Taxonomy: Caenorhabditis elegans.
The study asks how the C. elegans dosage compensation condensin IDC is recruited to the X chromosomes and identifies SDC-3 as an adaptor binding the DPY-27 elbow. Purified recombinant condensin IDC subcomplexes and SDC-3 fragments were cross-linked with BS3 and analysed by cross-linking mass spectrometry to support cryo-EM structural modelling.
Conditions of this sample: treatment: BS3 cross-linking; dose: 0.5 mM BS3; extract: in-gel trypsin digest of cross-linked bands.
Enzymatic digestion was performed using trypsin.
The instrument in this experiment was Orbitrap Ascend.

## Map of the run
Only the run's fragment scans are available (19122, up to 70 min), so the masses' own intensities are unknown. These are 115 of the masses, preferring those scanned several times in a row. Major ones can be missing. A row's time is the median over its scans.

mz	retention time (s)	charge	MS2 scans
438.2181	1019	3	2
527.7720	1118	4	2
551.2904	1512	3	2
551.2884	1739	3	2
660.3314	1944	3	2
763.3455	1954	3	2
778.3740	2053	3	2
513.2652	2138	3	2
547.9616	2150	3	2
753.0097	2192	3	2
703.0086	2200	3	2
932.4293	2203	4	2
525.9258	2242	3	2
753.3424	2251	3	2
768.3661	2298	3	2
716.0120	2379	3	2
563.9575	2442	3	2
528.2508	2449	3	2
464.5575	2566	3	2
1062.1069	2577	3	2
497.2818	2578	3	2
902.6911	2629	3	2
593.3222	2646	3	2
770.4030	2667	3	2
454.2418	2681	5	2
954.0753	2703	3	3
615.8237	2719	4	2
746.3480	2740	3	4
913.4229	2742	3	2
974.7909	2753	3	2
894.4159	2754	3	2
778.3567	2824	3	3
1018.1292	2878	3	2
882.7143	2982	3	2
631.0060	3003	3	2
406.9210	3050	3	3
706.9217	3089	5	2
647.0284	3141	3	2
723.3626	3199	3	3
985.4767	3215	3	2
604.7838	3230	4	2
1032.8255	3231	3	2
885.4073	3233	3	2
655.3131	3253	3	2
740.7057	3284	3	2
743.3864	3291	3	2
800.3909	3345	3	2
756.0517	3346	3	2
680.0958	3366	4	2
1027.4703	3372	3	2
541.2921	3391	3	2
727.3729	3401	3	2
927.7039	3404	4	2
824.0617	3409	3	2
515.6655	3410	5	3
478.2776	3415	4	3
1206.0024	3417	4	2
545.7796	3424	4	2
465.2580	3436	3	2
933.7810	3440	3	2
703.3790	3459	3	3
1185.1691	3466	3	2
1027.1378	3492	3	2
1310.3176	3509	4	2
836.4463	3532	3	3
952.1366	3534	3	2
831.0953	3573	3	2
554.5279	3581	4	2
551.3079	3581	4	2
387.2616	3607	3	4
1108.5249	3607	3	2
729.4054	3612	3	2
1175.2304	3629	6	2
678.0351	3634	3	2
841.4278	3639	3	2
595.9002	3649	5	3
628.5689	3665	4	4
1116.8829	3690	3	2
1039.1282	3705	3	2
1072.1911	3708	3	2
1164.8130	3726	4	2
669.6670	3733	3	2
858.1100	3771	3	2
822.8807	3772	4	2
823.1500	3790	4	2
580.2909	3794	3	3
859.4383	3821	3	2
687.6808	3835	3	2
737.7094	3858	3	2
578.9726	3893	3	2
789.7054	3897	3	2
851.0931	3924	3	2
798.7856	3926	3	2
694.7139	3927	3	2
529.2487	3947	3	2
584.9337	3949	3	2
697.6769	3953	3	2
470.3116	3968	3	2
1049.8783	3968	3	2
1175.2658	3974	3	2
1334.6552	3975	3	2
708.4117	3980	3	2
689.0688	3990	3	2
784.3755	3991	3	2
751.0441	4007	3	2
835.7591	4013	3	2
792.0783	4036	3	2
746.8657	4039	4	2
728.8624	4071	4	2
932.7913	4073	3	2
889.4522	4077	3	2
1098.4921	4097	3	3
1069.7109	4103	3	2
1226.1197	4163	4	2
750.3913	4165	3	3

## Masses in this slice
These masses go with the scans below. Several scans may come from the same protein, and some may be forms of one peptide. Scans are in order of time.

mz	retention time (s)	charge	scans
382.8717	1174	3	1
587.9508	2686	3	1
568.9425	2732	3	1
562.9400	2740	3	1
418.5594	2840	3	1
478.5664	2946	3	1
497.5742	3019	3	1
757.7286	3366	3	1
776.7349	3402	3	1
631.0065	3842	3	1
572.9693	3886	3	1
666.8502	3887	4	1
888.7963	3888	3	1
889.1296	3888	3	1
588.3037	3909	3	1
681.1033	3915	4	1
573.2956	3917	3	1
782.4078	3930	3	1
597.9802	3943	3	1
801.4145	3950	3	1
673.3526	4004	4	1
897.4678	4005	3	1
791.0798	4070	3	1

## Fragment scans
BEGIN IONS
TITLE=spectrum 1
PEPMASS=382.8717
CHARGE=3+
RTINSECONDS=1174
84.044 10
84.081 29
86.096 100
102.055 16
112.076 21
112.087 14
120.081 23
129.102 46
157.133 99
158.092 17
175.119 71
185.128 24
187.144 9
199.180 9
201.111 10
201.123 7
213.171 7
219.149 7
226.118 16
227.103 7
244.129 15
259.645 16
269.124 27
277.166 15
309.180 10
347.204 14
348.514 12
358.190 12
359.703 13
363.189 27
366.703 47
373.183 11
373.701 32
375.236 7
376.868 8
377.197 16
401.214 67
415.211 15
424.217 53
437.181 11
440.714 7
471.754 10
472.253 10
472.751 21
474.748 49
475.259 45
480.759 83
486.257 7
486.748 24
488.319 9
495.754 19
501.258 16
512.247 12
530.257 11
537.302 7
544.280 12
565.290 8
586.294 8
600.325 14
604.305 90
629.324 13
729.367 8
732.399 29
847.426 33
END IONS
Peaks accounted for: {"y1 +R": 175.119, "y3 +PE": 401.214, "y3^2": 201.111, "y4 +E": 530.257, "y5 +V": 629.324, "y7^2 +YR": 474.748, "b3^2 +(ac)-RYR": 259.645, "b4^2 +V": 309.180, "b5^2 +E": 373.701, "b7^2 +PE": 486.748, "y1-NH3": 158.092, "y4-H2O": 512.247, "b3-NH3": 501.258, "b4-NH3": 600.325, "b5-NH3": 729.367, "prec-H2O^3": 376.868, "prec-NH3^3": 377.197, "immonium E-H2O": 84.044, "immonium E": 102.055, "immonium R-NH3": 112.087}
Rank 1: (ac)-RYRVEPER (0.85); or other (0.15)
Protein: Condensin complex subunit 1 (dpy-28, Q9U2M1)

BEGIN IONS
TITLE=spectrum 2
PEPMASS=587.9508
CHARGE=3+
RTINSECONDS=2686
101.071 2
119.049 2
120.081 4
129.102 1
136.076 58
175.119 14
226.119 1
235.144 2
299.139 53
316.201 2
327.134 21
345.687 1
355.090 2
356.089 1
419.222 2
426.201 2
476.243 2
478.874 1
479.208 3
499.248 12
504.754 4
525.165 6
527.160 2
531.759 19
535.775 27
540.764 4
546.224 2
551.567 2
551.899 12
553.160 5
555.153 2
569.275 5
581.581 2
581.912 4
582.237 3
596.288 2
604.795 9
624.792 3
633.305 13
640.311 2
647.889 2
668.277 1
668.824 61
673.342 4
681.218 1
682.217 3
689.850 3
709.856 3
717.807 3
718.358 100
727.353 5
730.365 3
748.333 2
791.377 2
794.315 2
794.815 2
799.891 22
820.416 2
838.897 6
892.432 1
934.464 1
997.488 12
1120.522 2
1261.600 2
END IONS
Peaks accounted for: {"y1 +R": 175.119, "y5^2": 345.687, "y6^2 +F": 419.222, "y7^2 +N": 476.243, "y8^2 +E(cam)": 569.275, "y9^2 +Q": 633.305, "y10^2 +A": 668.824, "y11^2 +V": 718.358, "y12^2 +Y": 799.891, "b2 +YY": 327.134, "b3 +V": 426.201, "y5-NH3": 673.342, "y6-NH3": 820.416, "y8-NH3": 1120.522, "y9-NH3^2": 624.792, "y12-NH3^2": 791.377, "a2": 299.139, "immonium Q": 101.071, "immonium F": 120.081, "immonium Y": 136.076}
Rank 1: YYVAQE(cam)NFPFRDR (0.75); or other (0.25)
Protein: Condensin complex subunit 1 (dpy-28, Q9U2M1), if the peptide is right

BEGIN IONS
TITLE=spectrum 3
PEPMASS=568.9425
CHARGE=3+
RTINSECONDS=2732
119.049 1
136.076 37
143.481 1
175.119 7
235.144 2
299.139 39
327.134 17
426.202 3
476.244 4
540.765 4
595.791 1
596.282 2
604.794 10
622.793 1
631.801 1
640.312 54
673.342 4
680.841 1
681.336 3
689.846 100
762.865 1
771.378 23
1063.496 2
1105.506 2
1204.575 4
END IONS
Peaks accounted for: {"y1 +R": 175.119, "y7^2": 476.244, "y8^2 +E": 540.765, "y9^2 +Q": 604.794, "y10^2 +A": 640.312, "y11^2 +V": 689.846, "y12^2 +Y": 771.378, "b2 +YY": 327.134, "b3 +V": 426.202, "y5-NH3": 673.342, "y8-NH3": 1063.496, "y9-H2O^2": 595.791, "y9-NH3^2": 596.282, "y10-NH3^2": 631.801, "y11-H2O^2": 680.841, "y11-NH3^2": 681.336, "y12-NH3^2": 762.865, "a2": 299.139, "immonium Y": 136.076}
Rank 1: YYVAQENFPFRDR (0.99)
Protein: Condensin complex subunit 1 (dpy-28, Q9U2M1)

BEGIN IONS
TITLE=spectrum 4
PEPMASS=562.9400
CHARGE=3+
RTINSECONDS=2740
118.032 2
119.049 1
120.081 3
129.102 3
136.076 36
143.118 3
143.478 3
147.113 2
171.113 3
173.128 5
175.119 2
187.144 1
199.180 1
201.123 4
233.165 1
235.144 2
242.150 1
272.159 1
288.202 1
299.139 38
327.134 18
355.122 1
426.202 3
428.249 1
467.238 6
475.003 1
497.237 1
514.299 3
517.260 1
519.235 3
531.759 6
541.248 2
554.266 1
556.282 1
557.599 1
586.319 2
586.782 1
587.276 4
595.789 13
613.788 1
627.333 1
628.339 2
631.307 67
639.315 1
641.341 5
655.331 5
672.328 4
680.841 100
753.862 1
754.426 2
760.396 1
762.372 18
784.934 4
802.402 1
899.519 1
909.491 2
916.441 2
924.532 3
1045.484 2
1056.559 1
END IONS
Relative to scan 3, this peptide measures about 18.01 Da lighter. Recurring here: that scan's b2, b3 and y1. Shifted by that mass, divided by the ion's charge: scan 3's y7^2 to 467.238, y8^2 to 531.759, y9^2 to 595.789, y10^2 to 631.307, y11^2 to 680.841.
Peaks accounted for: {"y1 +R": 175.119, "y7^2": 467.238, "y8^2 +E": 531.759, "y9^2 +Q": 595.789, "y10^2 +A": 631.307, "y11^2 +V": 680.841, "y12^2 +Y": 762.372, "b2 +YY": 327.134, "b3 +V": 426.202, "b4 +A": 497.237, "y5-NH3": 655.331, "y6-NH3": 802.402, "y7-NH3": 916.441, "y8-NH3": 1045.484, "y9-H2O^2": 586.782, "y9-NH3^2": 587.276, "y11-NH3^2": 672.328, "y12-NH3^2": 753.862, "a2": 299.139, "internal VA-CO": 143.118, "internal VA": 171.113, "immonium F": 120.081, "immonium Y": 136.076}
Rank 1: YYVAQENFPFRD(-h2o)R (0.85); or other (0.15)
Protein: Condensin complex subunit 1 (dpy-28, Q9U2M1)

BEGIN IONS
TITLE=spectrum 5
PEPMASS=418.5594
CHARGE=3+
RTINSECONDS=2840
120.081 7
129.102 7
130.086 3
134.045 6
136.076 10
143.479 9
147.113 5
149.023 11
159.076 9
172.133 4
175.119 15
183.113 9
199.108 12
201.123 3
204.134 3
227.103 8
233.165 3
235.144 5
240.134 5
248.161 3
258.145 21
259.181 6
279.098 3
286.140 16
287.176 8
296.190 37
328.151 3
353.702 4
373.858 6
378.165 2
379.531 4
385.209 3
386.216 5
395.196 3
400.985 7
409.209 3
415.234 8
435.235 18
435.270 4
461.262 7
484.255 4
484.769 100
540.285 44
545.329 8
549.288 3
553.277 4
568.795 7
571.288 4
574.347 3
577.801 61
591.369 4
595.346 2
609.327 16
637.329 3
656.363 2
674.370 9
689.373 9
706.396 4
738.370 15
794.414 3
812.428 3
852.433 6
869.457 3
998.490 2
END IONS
Peaks accounted for: {"y1 +R": 175.119, "y4 +IFR": 591.369, "y4^2": 296.190, "y5 +D": 706.396, "y5^2": 353.702, "y6 +Y": 869.457, "y6^2": 435.235, "y7^2 +V": 484.769, "y8^2 +E(cam)": 577.801, "b2 +VE(cam)": 286.140, "b3 +V": 385.209, "b8^2": 540.285, "y3-NH3": 461.262, "y4-NH3": 574.347, "y5-NH3": 689.373, "y6-NH3": 852.433, "y8-H2O^2": 568.795, "a2": 258.145, "internal YD": 279.098, "internal VYD": 378.165, "immonium F": 120.081, "immonium Y": 136.076}
Rank 1: VE(cam)VYDIFRR (0.60); or (cam)-VEVYDIFRR (0.10); or other (0.30)
Same sequence; the site is what is uncertain.
Protein: Condensin complex subunit 1 (dpy-28, Q9U2M1), if the peptide is right

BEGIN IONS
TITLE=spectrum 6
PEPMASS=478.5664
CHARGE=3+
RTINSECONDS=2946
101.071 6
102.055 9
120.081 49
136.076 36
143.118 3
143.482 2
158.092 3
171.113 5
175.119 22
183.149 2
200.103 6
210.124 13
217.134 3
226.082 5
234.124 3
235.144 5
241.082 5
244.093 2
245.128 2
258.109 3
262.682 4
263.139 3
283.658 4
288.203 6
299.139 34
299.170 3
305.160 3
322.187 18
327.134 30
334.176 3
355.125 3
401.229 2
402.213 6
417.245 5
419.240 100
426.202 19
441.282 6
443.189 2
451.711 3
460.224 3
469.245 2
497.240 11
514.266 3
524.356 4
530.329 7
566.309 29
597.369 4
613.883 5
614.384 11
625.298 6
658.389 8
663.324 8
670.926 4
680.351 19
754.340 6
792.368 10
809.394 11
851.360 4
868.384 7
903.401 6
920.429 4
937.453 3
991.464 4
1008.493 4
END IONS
Relative to scan 3, the neutral mass is about 271.13 Da lighter. Recurring here: that scan's b2, b3 and y1.
Peaks accounted for: {"y1 +R": 175.119, "y2 +F": 322.187, "y3 +P": 419.240, "y3^2": 210.124, "y4 +F": 566.309, "y4^2": 283.658, "y5 +N": 680.351, "y6 +E": 809.394, "y7 +Q": 937.453, "y8 +A": 1008.493, "b2 +YY": 327.134, "b3 +V": 426.202, "b4 +A": 497.240, "b5 +Q": 625.298, "b6 +E": 754.340, "b7 +N": 868.384, "y1-NH3": 158.092, "y2-NH3": 305.160, "y3-H2O": 401.229, "y3-NH3": 402.213, "y5-NH3": 663.324, "y6-NH3": 792.368, "y7-NH3": 920.429, "y7-H2O^2": 460.224, "y8-NH3": 991.464, "b7-NH3": 851.360, "a2": 299.139, "a4": 469.245, "internal VA-CO": 143.118, "internal VA": 171.113, "internal AQ": 200.103, "internal FP-CO": 217.134, "internal EN-H2O": 226.082, "internal YV-CO": 235.144, "internal EN": 244.093, "internal FP": 245.128, "internal QE": 258.109, "internal YV": 263.139, "internal VAQ": 299.170, "internal YVA": 334.176, "internal AQEN": 443.189, "immonium Q": 101.071, "immonium E": 102.055, "immonium F": 120.081, "immonium Y": 136.076}
Rank 1: YYVAQENFPFR (0.99)
Protein: Condensin complex subunit 1 (dpy-28, Q9U2M1)

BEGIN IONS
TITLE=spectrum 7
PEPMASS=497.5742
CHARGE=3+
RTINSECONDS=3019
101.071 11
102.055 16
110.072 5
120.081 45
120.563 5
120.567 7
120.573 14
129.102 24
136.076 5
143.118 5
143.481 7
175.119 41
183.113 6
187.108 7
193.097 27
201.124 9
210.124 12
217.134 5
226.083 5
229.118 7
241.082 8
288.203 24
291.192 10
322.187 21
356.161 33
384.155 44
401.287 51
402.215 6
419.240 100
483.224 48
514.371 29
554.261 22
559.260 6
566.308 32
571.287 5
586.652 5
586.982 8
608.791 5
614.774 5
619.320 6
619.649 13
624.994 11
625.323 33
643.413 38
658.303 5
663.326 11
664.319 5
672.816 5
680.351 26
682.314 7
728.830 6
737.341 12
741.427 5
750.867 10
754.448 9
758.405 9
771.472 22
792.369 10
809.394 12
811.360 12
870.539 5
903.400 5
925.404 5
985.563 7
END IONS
Against scan 6, the neutral mass is about 57.02 Da heavier. Recurring here: that scan's y1, y2, y3, y3^2, y4, y5 and y6. Moved by the same mass: scan 6's b2 to 384.155, b3 to 483.224, b4 to 554.261, b5 to 682.314, b6 to 811.360.
Peaks accounted for: {"y1 +R": 175.119, "y2 +F": 322.187, "y3 +P": 419.240, "y3^2": 210.124, "y4 +F": 566.308, "y5 +N": 680.351, "y6 +E": 809.394, "b2 +(cam)-YY": 384.155, "b3 +V": 483.224, "b4 +A": 554.261, "b5 +Q": 682.314, "b6 +E": 811.360, "b7 +N": 925.404, "y3-NH3": 402.215, "y5-NH3": 663.326, "y6-NH3": 792.369, "a1": 193.097, "a2": 356.161, "immonium Q": 101.071, "immonium E": 102.055, "immonium F": 120.081, "immonium Y": 136.076}
Rank 1: (cam)-YYVAQENFPFR (0.75); or other (0.25)
Protein: Condensin complex subunit 1 (dpy-28, Q9U2M1), if the peptide is right

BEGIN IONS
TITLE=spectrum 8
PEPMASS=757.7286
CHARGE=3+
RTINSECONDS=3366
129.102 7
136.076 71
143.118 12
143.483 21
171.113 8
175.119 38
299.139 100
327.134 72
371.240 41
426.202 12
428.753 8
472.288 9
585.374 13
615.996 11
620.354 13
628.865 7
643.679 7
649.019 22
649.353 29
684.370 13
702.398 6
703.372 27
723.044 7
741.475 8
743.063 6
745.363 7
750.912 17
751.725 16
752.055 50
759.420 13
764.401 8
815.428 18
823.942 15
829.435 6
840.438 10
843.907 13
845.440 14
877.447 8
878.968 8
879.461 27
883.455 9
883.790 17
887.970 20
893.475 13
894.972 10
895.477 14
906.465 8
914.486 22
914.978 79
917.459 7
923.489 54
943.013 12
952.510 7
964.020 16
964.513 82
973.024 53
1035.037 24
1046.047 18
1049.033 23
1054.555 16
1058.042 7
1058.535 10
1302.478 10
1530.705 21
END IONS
Against scan 3, the neutral mass is about 566.36 Da heavier. Recurring here: that scan's b2, b3 and y1. Moved by the same mass, divided by the ion's charge: scan 3's y7^2 to 759.420 (y12^2 here), y8^2 to 823.942 (y13^2 here), y9^2 to 887.970 (y14^2 here), y10^2 to 923.489 (y15^2 here), y11^2 to 973.024 (y16^2 here).
Peaks accounted for: {"y1 +R": 175.119, "y4 +PSL": 472.288, "y5 +I": 585.374, "y6 +R": 741.475, "y6^2": 371.240, "y7^2 +D": 428.753, "y10^2 +PFR": 628.865, "y11^2 +F": 702.398, "y12^2 +N": 759.420, "y13^2 +E": 823.942, "y14^2 +Q": 887.970, "y15^2 +A": 923.489, "y15^3": 615.996, "y16^2 +V": 973.024, "y16^3": 649.019, "y17^2 +Y": 1054.555, "y17^3": 703.372, "b2 +YY": 327.134, "b3 +V": 426.202, "b12": 1530.705, "b13^2 +R": 843.907, "b17^2": 1049.033, "y10-NH3^2": 620.354, "y12-NH3^2": 750.912, "y13-NH3^2": 815.428, "y14-H2O^2": 878.968, "y14-NH3^2": 879.461, "y15-H2O^2": 914.486, "y15-NH3^2": 914.978, "y16-H2O^2": 964.020, "y16-NH3^2": 964.513, "y17-NH3^2": 1046.047, "a2": 299.139, "prec-H2O^3": 751.725, "prec-NH3^3": 752.055, "internal VA-CO": 143.118, "internal VA": 171.113, "immonium Y": 136.076, "y16^3+i": 649.353}
Rank 1: YYVAQENFPFRDRIPSLR (0.99)
Protein: Condensin complex subunit 1 (dpy-28, Q9U2M1)

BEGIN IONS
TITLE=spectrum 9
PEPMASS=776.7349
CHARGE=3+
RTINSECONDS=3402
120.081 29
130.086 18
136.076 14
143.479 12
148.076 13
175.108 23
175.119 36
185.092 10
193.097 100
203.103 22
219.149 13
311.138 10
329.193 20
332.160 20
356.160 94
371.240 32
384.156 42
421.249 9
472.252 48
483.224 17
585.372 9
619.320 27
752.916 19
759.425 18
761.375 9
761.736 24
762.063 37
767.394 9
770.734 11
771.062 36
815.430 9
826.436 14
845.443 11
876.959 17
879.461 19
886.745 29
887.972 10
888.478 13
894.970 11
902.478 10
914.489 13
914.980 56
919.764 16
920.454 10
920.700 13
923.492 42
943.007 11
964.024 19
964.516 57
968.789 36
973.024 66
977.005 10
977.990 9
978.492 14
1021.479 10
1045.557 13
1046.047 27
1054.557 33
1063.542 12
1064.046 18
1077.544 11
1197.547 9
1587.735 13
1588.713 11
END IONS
Peaks accounted for: {"y1 +R": 175.119, "y5": 585.372, "y6^2 +R": 371.240, "y12^2": 759.425, "y14^2 +QE": 887.972, "y15^2 +A": 923.492, "y16^2 +V": 973.024, "y17^2 +Y": 1054.557, "b2 +(cam)-YY": 384.156, "b3 +V": 483.224, "b12": 1587.735, "b17^2": 1077.544, "y13-NH3^2": 815.430, "y14-NH3^2": 879.461, "y15-H2O^2": 914.489, "y15-NH3^2": 914.980, "y16-H2O^2": 964.024, "y16-NH3^2": 964.516, "y17-H2O^2": 1045.557, "y17-NH3^2": 1046.047, "b14-NH3^2": 920.454, "a1": 193.097, "a2": 356.160, "prec-H2O^3": 770.734, "prec-NH3^3": 771.062, "internal PS": 185.092, "immonium F": 120.081, "immonium Y": 136.076, "y14^2+i": 888.478}
Rank 1: (cam)-YYVAQENFPFRDRIPSLR (0.35); or other (0.65)
Protein: Condensin complex subunit 1 (dpy-28, Q9U2M1), if the peptide is right

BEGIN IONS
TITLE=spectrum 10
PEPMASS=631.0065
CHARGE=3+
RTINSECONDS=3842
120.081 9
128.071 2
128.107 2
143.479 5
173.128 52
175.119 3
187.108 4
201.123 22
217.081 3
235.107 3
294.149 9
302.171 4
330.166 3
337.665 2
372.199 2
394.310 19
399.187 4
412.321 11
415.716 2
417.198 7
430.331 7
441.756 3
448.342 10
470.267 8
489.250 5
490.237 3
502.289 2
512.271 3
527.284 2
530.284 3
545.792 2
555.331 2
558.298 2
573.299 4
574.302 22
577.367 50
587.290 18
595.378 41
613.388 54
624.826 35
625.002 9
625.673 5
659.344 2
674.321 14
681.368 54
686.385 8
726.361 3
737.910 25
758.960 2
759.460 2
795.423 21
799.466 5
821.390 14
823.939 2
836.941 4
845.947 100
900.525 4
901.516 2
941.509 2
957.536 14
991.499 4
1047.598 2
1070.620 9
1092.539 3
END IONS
Peaks accounted for: none made
Rank 1: no confident match

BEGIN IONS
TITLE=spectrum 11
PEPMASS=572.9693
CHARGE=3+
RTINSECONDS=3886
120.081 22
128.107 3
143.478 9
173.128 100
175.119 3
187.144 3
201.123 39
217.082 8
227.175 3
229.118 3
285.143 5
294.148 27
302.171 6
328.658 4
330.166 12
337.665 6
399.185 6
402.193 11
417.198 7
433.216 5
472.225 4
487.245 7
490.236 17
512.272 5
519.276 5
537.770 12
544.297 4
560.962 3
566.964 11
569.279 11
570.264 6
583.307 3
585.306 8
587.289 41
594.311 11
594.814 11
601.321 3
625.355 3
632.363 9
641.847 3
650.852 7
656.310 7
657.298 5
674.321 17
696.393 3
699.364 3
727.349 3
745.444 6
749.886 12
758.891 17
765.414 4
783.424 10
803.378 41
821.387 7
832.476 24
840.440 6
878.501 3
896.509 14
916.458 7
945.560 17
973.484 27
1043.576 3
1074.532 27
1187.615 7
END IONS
Peaks accounted for: none made
Rank 1: no reliable match

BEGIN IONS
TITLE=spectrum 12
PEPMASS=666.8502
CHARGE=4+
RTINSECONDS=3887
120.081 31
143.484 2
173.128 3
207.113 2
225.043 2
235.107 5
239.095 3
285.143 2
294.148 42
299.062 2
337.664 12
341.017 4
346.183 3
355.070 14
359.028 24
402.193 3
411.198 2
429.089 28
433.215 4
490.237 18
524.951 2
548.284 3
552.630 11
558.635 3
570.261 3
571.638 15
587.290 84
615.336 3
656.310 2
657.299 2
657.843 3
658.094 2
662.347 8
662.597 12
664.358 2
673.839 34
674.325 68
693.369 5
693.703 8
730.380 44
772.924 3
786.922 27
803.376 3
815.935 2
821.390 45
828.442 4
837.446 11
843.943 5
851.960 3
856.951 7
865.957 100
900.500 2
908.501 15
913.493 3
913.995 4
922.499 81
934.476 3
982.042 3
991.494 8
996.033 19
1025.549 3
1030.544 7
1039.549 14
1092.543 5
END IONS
Peaks accounted for: {"y3 +GNR": 346.183, "y4 +S": 433.215, "y5 +G": 490.237, "y6 +P": 587.290, "y6^2": 294.148, "y7 +S": 674.325, "y7^2": 337.664, "y8 +F": 821.390, "y8^2": 411.198, "y9 +L": 934.476, "y10 +G": 991.494, "y11 +T": 1092.543, "b4": 548.284, "b11^2": 673.839, "b12^2 +I": 730.380, "b13^2 +L": 786.922, "b13^3": 524.951, "b14^2 +T": 837.446, "b14^3": 558.635, "b15^2 +G": 865.957, "b16^2 +L": 922.499, "b16^3": 615.336, "b17^2 +F": 996.033, "b17^3": 664.358, "b18^2 +S": 1039.549, "b18^3": 693.369, "y6-NH3": 570.261, "y6-H2O^2": 285.143, "y7-H2O": 656.310, "y7-NH3": 657.299, "y8-H2O": 803.376, "y8-H2O^2": 402.193, "b14-H2O^2": 828.442, "b15-H2O^2": 856.951, "b16-H2O^2": 913.493, "b18-H2O^2": 1030.544, "prec-H2O^4": 662.347, "prec-NH3^4": 662.597, "internal FS-CO": 207.113, "internal FS": 235.107, "immonium F": 120.081, "b18^3+i": 693.703, "b16-H2O^2+i": 913.995}
Rank 1: YRVEPERSITDILTGLFSPGSGNR (0.99)
Protein: Condensin complex subunit 1 (dpy-28, Q9U2M1)

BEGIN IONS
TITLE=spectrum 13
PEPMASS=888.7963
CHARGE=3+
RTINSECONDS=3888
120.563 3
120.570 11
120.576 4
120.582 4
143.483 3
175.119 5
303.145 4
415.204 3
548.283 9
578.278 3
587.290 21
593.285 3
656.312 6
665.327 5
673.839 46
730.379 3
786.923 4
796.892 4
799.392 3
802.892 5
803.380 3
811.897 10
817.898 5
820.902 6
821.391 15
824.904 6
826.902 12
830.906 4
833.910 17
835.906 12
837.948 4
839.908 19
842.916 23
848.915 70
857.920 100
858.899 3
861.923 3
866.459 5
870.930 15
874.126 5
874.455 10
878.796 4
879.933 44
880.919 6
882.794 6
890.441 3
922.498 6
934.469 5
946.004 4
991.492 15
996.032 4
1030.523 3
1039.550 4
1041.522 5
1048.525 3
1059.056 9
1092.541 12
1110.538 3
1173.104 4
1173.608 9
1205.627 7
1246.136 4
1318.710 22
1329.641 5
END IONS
Same neutral mass as scan 12, at another charge and at about the same time. Shared peaks include that scan's b16^2, b17^2, b18^2, y6, y8, y9, y10 and y11.
Peaks accounted for: {"y1 +R": 175.119, "y6": 587.290, "y8 +FS": 821.391, "y9 +L": 934.469, "y10 +G": 991.492, "y11 +T": 1092.541, "y12 +L": 1205.627, "y13 +I": 1318.710, "y18^2": 946.004, "y20^2 +PE": 1059.056, "y22^2 +VE": 1173.104, "b4": 548.283, "b11^2": 673.839, "b12^2 +I": 730.379, "b13^2 +L": 786.923, "b16^2 +TGL": 922.498, "b17^2 +F": 996.032, "b18^2 +S": 1039.550, "y4-H2O": 415.204, "y7-H2O": 656.312, "y8-H2O": 803.380, "b2-NH3": 303.145, "b11-NH3": 1329.641, "b11-NH3^2": 665.327, "prec-H2O^3": 882.794, "y22^2+i": 1173.608}
Rank 1: YRVEPERSITDILTGLFSPGSGNR (0.99)
Protein: Condensin complex subunit 1 (dpy-28, Q9U2M1)

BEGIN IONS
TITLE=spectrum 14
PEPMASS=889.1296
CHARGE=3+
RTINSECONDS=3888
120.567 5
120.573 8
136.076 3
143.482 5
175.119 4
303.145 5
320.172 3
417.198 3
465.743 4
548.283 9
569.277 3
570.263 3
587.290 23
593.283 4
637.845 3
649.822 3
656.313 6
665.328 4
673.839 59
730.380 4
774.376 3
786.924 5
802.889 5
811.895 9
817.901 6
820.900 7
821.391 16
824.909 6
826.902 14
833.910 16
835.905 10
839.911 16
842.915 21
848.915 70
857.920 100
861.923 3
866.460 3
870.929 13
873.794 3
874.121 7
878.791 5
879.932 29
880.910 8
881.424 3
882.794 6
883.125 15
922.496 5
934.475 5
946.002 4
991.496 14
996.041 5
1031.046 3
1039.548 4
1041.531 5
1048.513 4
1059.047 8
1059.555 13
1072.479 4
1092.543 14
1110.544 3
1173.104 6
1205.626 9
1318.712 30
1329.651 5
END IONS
Peaks accounted for: {"y1 +R": 175.119, "y6": 587.290, "y8 +FS": 821.391, "y9 +L": 934.475, "y10 +G": 991.496, "y11 +T": 1092.543, "y12 +L": 1205.626, "y13 +I": 1318.712, "y18^2": 946.002, "y20^2 +PE": 1059.047, "y22^2 +VE": 1173.104, "b2 +YR": 320.172, "b4 +VE": 548.283, "b6 +PE": 774.376, "b7^2 +R": 465.743, "b11^2": 673.839, "b12^2 +I": 730.380, "b13^2 +L": 786.924, "b16^2 +TGL": 922.496, "b17^2 +F": 996.041, "b18^2 +S": 1039.548, "y6-H2O": 569.277, "y6-NH3": 570.263, "y7-H2O": 656.313, "b2-NH3": 303.145, "b11-NH3": 1329.651, "b11-NH3^2": 665.328, "prec-H2O^3": 882.794, "prec-NH3^3": 883.125, "internal SITD": 417.198, "immonium Y": 136.076, "y20^2+i": 1059.555}
Rank 1: YRVEPERSITDILTGLFSPGSGNR picked at isotope +1 (0.99)
Protein: Condensin complex subunit 1 (dpy-28, Q9U2M1)

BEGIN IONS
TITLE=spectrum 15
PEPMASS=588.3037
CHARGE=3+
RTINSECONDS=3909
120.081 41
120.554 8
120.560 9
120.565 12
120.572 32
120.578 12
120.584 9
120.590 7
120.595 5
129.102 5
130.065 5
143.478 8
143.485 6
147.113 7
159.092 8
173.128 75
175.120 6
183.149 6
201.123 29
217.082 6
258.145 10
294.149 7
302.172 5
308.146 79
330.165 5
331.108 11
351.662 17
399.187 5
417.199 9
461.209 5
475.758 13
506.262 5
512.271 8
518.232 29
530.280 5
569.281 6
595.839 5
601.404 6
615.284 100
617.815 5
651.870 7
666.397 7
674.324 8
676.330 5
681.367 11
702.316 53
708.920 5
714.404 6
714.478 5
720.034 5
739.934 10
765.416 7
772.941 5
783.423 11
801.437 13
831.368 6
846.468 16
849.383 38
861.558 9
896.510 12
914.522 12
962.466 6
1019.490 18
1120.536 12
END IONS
Peaks accounted for: {"y1 +R": 175.120, "y4 +S(fo)GN": 461.209, "y5 +G": 518.232, "y6 +P": 615.284, "y6^2": 308.146, "y7 +S": 702.316, "y7^2": 351.662, "y8 +F": 849.383, "y9 +L": 962.466, "y10 +G": 1019.490, "y11 +T": 1120.536, "b2 +SI": 201.123, "b3 +T": 302.172, "b4 +D": 417.199, "b5 +I": 530.280, "b8 +LTG": 801.437, "b9 +L": 914.522, "y8-H2O": 831.368, "b4-H2O": 399.187, "b5-H2O": 512.271, "b8-H2O": 783.423, "b9-H2O": 896.510, "a2": 173.128, "internal TD": 217.082, "internal ITD": 330.165, "immonium F": 120.081}
Rank 1: SITDILTGLFSPGS(fo)GNR (0.85); or other (0.15)
Protein: Condensin complex subunit 1 (dpy-28, Q9U2M1)

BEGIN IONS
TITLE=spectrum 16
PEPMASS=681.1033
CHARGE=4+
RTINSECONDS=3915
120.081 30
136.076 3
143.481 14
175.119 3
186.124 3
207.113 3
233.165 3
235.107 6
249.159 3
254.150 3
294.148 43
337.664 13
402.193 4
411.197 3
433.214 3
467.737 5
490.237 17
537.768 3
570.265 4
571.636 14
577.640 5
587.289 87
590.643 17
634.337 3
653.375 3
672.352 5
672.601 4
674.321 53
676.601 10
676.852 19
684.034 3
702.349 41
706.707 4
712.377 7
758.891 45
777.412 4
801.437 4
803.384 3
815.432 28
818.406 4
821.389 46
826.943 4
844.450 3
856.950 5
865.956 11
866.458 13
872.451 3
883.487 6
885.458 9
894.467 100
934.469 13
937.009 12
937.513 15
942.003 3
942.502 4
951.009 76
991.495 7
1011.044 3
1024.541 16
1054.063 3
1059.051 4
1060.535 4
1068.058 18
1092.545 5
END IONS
Peaks accounted for: {"y1 +R": 175.119, "y4 +SGN": 433.214, "y5 +G": 490.237, "y6 +P": 587.289, "y6^2": 294.148, "y7 +S": 674.321, "y7^2": 337.664, "y8 +F": 821.389, "y8^2": 411.197, "y9 +L": 934.469, "y9^2": 467.737, "y10 +G": 991.495, "y11 +T": 1092.545, "b8^2": 537.768, "b11^2 +ITD": 702.349, "b12^2 +I": 758.891, "b13^2 +L": 815.432, "b14^2 +T": 865.956, "b14^3": 577.640, "b15^2 +G": 894.467, "b16^2 +L": 951.009, "b16^3": 634.337, "b17^2 +F": 1024.541, "b18^2 +S": 1068.058, "b18^3": 712.377, "y6-NH3": 570.265, "y8-H2O": 803.384, "y8-H2O^2": 402.193, "b14-H2O^2": 856.950, "b15-H2O^2": 885.458, "b16-H2O^2": 942.003, "b16-NH3^2": 942.502, "b18-H2O^2": 1059.051, "prec-H2O^4": 676.601, "prec-NH3^4": 676.852, "internal FS-CO": 207.113, "internal FS": 235.107, "immonium F": 120.081, "immonium Y": 136.076, "b14^2+i": 866.458}
Rank 1: YRVEPE(cam)RSITDILTGLFSPGSGNR (0.50); or YRVEPERSITD(cam)ILTGLFSPGSGNR (0.05); or other (0.45)
Same sequence; the site is what is uncertain.
Protein: Condensin complex subunit 1 (dpy-28, Q9U2M1), if the peptide is right

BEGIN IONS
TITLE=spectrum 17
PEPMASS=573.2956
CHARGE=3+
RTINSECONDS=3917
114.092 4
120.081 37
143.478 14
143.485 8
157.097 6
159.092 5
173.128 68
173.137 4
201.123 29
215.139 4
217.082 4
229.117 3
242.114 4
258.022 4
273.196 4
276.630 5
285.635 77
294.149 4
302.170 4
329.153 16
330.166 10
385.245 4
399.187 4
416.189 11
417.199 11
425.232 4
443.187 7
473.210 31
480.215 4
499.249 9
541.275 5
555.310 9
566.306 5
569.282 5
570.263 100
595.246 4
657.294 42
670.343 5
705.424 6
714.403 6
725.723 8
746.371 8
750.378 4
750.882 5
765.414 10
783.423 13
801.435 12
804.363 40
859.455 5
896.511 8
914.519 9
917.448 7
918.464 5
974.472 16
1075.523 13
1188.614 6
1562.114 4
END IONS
Compared with scan 15, this peptide measures about 45.02 Da lighter. Recurring here: scan 15's b2, b3, b4, b8 and b9. Shifted by that mass, divided by the ion's charge: that scan's y4 to 416.189, y5 to 473.210, y6 to 570.263, y6^2 to 285.635, y7 to 657.294.
Peaks accounted for: {"y3 +GN(-nh3)R": 329.153, "y4 +S": 416.189, "y5 +G": 473.210, "y6 +P": 570.263, "y6^2": 285.635, "y7 +S": 657.294, "y8 +F": 804.363, "y9 +L": 917.448, "y10 +G": 974.472, "y11 +T": 1075.523, "b2 +SI": 201.123, "b3 +T": 302.170, "b4 +D": 417.199, "b8": 801.435, "b9 +L": 914.519, "y6-H2O^2": 276.630, "y15-H2O^2": 750.378, "b4-H2O": 399.187, "b8-H2O": 783.423, "b9-H2O": 896.511, "a2": 173.128, "internal IT": 215.139, "internal TD": 217.082, "internal DI": 229.117, "internal SPG": 242.114, "internal ITD": 330.166, "internal ILTG": 385.245, "immonium F": 120.081, "y15-H2O^2+i": 750.882}
Rank 1: SITDILTGLFSPGSGN(-nh3)R (0.70); or other (0.30)
Protein: Condensin complex subunit 1 (dpy-28, Q9U2M1), if the peptide is right

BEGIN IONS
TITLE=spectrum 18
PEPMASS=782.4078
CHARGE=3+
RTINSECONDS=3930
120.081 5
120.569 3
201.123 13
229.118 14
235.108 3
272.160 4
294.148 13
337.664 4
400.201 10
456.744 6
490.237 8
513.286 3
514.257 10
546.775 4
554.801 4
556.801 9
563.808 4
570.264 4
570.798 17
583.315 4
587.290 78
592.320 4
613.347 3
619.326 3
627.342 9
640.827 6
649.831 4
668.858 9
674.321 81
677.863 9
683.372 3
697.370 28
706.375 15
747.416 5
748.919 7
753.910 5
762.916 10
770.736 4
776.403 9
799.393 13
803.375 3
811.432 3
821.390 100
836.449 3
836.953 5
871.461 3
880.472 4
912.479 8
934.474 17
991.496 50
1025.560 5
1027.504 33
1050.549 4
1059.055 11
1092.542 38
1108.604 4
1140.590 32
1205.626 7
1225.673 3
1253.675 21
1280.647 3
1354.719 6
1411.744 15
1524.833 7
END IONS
Relative to scan 13, this peptide measures about 319.17 Da lighter. Recurring here: scan 13's y6, y8, y9, y10, y11, y12 and y20^2. Moved by the same mass, divided by the ion's charge: scan 13's b4 to 229.118 (b2 here), b11^2 to 514.257 (b9^2 here), b12^2 to 570.798 (b10^2 here), b13^2 to 627.342 (b11^2 here), b16^2 to 762.916 (b14^2 here).
Peaks accounted for: {"y5": 490.237, "y6 +P": 587.290, "y6^2": 294.148, "y7 +S": 674.321, "y7^2": 337.664, "y8 +F": 821.390, "y9 +L": 934.474, "y10 +G": 991.496, "y11 +T": 1092.542, "y11^2": 546.775, "y12 +L": 1205.626, "y20^2": 1059.055, "b2 +VE": 229.118, "b7": 811.432, "b8 +T": 912.479, "b8^2": 456.744, "b9 +D": 1027.504, "b9^2": 514.257, "b10 +I": 1140.590, "b10^2": 570.798, "b11 +L": 1253.675, "b11^2": 627.342, "b12 +T": 1354.719, "b12^2": 677.863, "b13 +G": 1411.744, "b13^2": 706.375, "b14 +L": 1524.833, "b14^2": 762.916, "b15^2 +F": 836.449, "y6-NH3": 570.264, "y8-H2O": 803.375, "y20-NH3^2": 1050.549, "b12-H2O^2": 668.858, "b13-H2O^2": 697.370, "b14-H2O^2": 753.910, "b16-NH3^2": 871.461, "a2": 201.123, "a11": 1225.673, "prec-H2O^3": 776.403, "internal FS": 235.108, "internal LTG": 272.160, "immonium F": 120.081, "b15^2+i": 836.953}
Rank 1: VEPERSITDILTGLFSPGSGNR (0.99)
Protein: Condensin complex subunit 1 (dpy-28, Q9U2M1)

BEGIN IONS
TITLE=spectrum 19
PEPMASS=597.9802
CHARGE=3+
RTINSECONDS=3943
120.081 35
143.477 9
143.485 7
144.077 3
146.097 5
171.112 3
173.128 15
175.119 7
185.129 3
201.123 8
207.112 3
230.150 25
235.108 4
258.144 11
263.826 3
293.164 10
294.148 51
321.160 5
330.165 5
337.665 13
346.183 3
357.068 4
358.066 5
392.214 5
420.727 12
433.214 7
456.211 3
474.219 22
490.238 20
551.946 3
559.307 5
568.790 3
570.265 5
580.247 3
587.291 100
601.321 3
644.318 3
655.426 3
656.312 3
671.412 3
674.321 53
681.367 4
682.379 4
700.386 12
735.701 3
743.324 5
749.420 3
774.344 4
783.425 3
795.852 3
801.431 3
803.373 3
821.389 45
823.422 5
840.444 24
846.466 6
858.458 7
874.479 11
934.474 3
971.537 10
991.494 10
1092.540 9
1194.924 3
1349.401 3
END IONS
Relative to scan 15, the neutral mass is about 29.03 Da heavier. The peaks in common include that scan's y1. Moved by the same mass: that scan's y4 to 490.238 (y5 here), y9 to 991.494 (y10 here).
Peaks accounted for: {"y1 +R": 175.119, "y3 +GN": 346.183, "y4 +S": 433.214, "y5 +G": 490.238, "y6 +P": 587.291, "y6^2": 294.148, "y7 +S": 674.321, "y7^2": 337.665, "y8 +F": 821.389, "y9 +L": 934.474, "y10 +G": 991.494, "y11 +T": 1092.540, "b2 +(cam)-SI": 258.144, "b4 +TD": 474.219, "b6 +IL": 700.386, "b7 +T": 801.431, "b8 +G": 858.458, "b9 +L": 971.537, "y6-NH3": 570.265, "y7-H2O": 656.312, "y8-H2O": 803.373, "b4-H2O": 456.211, "b6-H2O": 682.379, "b7-H2O": 783.425, "b8-H2O": 840.444, "a2": 230.150, "internal GL": 171.112, "internal FS-CO": 207.112, "internal FS": 235.108, "internal ITD": 330.165, "immonium F": 120.081}
Rank 1: (cam)-SITDILTGLFSPGSGNR (0.55); or SITD(cam)ILTGLFSPGSGNR (0.15); or other (0.30)
Same sequence; the site is what is uncertain.
Protein: Condensin complex subunit 1 (dpy-28, Q9U2M1), if the peptide is right

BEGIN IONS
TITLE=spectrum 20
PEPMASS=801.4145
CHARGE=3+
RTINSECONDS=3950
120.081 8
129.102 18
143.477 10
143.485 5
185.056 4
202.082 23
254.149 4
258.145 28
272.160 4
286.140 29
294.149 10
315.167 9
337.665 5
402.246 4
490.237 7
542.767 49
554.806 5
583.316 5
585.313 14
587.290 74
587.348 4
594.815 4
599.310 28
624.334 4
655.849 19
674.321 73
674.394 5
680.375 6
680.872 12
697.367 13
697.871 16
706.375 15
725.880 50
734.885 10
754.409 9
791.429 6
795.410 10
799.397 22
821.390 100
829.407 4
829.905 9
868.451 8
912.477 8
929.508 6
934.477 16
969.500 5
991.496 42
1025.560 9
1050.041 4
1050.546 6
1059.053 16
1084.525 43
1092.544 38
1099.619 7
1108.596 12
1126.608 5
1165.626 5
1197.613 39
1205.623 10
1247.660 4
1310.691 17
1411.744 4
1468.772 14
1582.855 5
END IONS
Compared with scan 18, the neutral mass is about 57.02 Da heavier. Recurring here: that scan's y7, y7^2, y8, y9, y10, y11, y12 and y20^2. Shifted by that mass, divided by the ion's charge: scan 18's b2 to 286.140, b7 to 868.451, b8 to 969.500, b9 to 1084.525, b9^2 to 542.767.
Peaks accounted for: {"y5": 490.237, "y6 +P": 587.290, "y6^2": 294.149, "y7 +S": 674.321, "y7^2": 337.665, "y8 +F": 821.390, "y9 +L": 934.477, "y10 +G": 991.496, "y11 +T": 1092.544, "y12 +L": 1205.623, "y20^2": 1059.053, "b2 +VE(cam)": 286.140, "b7": 868.451, "b8 +T": 969.500, "b9 +D": 1084.525, "b9^2": 542.767, "b10 +I": 1197.613, "b10^2": 599.310, "b11 +L": 1310.691, "b11^2": 655.849, "b12 +T": 1411.744, "b12^2": 706.375, "b13 +G": 1468.772, "b13^2": 734.885, "b14^2 +L": 791.429, "y20-H2O^2": 1050.041, "y20-NH3^2": 1050.546, "b12-H2O^2": 697.367, "b13-H2O^2": 725.880, "a2": 258.145, "prec-H2O^3": 795.410, "internal GSG": 202.082, "internal LTG-H2O": 254.149, "internal LTG": 272.160, "internal PERSI": 583.316, "immonium F": 120.081, "b12-H2O^2+i": 697.871}
Rank 1: VE(cam)PERSITDILTGLFSPGSGNR (0.55); or (cam)-VEPERSITDILTGLFSPGSGNR (0.10); or other (0.35)
Same sequence; the site is what is uncertain.
Protein: Condensin complex subunit 1 (dpy-28, Q9U2M1), if the peptide is right

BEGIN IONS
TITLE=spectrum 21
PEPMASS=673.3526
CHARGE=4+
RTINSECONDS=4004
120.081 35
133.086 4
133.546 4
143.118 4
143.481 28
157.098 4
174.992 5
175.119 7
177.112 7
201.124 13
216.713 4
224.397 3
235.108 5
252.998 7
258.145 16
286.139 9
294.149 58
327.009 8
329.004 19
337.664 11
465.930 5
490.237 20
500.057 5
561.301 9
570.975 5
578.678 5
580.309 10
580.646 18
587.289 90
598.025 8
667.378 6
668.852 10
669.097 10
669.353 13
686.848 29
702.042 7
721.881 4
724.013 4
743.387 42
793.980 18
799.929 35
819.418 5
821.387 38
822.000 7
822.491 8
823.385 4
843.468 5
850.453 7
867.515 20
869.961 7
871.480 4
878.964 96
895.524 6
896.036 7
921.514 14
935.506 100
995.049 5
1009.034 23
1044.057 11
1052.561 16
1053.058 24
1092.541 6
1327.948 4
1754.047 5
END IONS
Peaks accounted for: none made
Rank 1: unassigned

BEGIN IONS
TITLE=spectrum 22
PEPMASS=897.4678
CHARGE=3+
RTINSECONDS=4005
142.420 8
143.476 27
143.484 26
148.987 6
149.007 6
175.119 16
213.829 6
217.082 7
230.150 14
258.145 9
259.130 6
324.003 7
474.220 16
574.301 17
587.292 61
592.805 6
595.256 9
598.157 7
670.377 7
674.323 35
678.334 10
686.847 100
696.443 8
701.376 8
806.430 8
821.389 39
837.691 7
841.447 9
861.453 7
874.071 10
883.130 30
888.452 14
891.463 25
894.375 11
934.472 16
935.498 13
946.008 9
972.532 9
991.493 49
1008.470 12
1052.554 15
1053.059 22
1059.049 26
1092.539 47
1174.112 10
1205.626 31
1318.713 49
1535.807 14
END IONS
Peaks accounted for: {"y1 +R": 175.119, "y6": 587.292, "y7 +S": 674.323, "y8 +F": 821.389, "y9 +L": 934.472, "y10 +G": 991.493, "y11 +T": 1092.539, "y12 +L": 1205.626, "y13 +I": 1318.713, "y18^2": 946.008, "y20^2 +PE": 1059.049, "b4": 574.301, "b11^2": 686.847, "b16^2": 935.498, "b18^2 +FS": 1052.554, "b11-NH3^2": 678.334, "b14-H2O^2": 841.447, "prec-H2O^3": 891.463, "internal TD": 217.082, "b18^2+i": 1053.059}
Rank 1: (+26)-YRVEPERSITDILTGLFSPGSGNR (0.35); or other (0.65)
Protein: Condensin complex subunit 1 (dpy-28, Q9U2M1), if the peptide is right

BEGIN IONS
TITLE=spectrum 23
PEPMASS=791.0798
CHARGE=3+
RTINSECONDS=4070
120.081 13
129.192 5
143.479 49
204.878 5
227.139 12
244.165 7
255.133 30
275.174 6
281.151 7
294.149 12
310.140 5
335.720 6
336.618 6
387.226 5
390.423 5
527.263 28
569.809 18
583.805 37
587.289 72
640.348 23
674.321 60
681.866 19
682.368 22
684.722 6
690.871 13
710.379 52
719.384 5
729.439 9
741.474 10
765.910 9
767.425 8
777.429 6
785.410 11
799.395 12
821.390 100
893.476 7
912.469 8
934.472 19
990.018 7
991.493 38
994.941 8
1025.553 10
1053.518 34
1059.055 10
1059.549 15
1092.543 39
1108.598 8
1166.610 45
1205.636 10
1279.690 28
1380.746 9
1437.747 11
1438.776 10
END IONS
Peaks accounted for: {"y6": 587.289, "y6^2": 294.149, "y7 +S": 674.321, "y8 +F": 821.390, "y9 +L": 934.472, "y10 +G": 991.493, "y11 +T": 1092.543, "y12 +L": 1205.636, "y20^2": 1059.055, "b2 +(+26)-VE": 255.133, "b9": 1053.518, "b9^2": 527.263, "b10 +I": 1166.610, "b10^2": 583.805, "b11 +L": 1279.690, "b11^2": 640.348, "b12 +T": 1380.746, "b12^2": 690.871, "b13 +G": 1437.747, "b13^2": 719.384, "b12-H2O^2": 681.866, "b13-H2O^2": 710.379, "a2": 227.139, "prec-NH3^3": 785.410, "immonium F": 120.081, "b12-H2O^2+i": 682.368, "y20^2+i": 1059.549}
Rank 1: (+26)-VEPERSITDILTGLFSPGSGNR (0.30); or other (0.70)
Protein: Condensin complex subunit 1 (dpy-28, Q9U2M1), if the peptide is right

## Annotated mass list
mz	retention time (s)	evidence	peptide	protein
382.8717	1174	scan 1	(ac)-RYRVEPER	dpy-28
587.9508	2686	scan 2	YYVAQE(cam)NFPFRDR (uncertain)	dpy-28, if the peptide is right
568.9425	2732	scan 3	YYVAQENFPFRDR	dpy-28
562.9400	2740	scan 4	YYVAQENFPFRD(-h2o)R	dpy-28
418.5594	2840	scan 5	VE(cam)VYDIFRR (uncertain)	dpy-28, if the peptide is right
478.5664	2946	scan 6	YYVAQENFPFR	dpy-28
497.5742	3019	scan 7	(cam)-YYVAQENFPFR (uncertain)	dpy-28, if the peptide is right
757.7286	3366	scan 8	YYVAQENFPFRDRIPSLR	dpy-28
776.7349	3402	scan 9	(cam)-YYVAQENFPFRDRIPSLR (only a guess)	dpy-28, if the peptide is right
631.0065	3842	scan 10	unknown	-
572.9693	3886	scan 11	unknown	-
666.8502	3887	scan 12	YRVEPERSITDILTGLFSPGSGNR	dpy-28
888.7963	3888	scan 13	YRVEPERSITDILTGLFSPGSGNR	dpy-28
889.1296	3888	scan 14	YRVEPERSITDILTGLFSPGSGNR picked at isotope +1	dpy-28
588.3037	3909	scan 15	SITDILTGLFSPGS(fo)GNR	dpy-28
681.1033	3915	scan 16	YRVEPE(cam)RSITDILTGLFSPGSGNR (only a guess)	dpy-28, if the peptide is right
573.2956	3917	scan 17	SITDILTGLFSPGSGN(-nh3)R (uncertain)	dpy-28, if the peptide is right
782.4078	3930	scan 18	VEPERSITDILTGLFSPGSGNR	dpy-28
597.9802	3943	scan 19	(cam)-SITDILTGLFSPGSGNR (uncertain)	dpy-28, if the peptide is right
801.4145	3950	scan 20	VE(cam)PERSITDILTGLFSPGSGNR (uncertain)	dpy-28, if the peptide is right
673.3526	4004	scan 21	unknown	-
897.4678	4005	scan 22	(+26)-YRVEPERSITDILTGLFSPGSGNR (only a guess)	dpy-28, if the peptide is right
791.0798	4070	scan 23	(+26)-VEPERSITDILTGLFSPGSGNR (only a guess)	dpy-28, if the peptide is right

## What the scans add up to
- Scans 1, 3, 4, 6, 8, 12, 13, 14, 15 and 18: 7 peptides of Condensin complex subunit 1 (dpy-28, Q9U2M1). These scans cover residues 562-586 and 590-607 of its 1499 residues. Scans 2, 5, 7, 9, 16, 17, 19, 20, 22 and 23 may belong here too.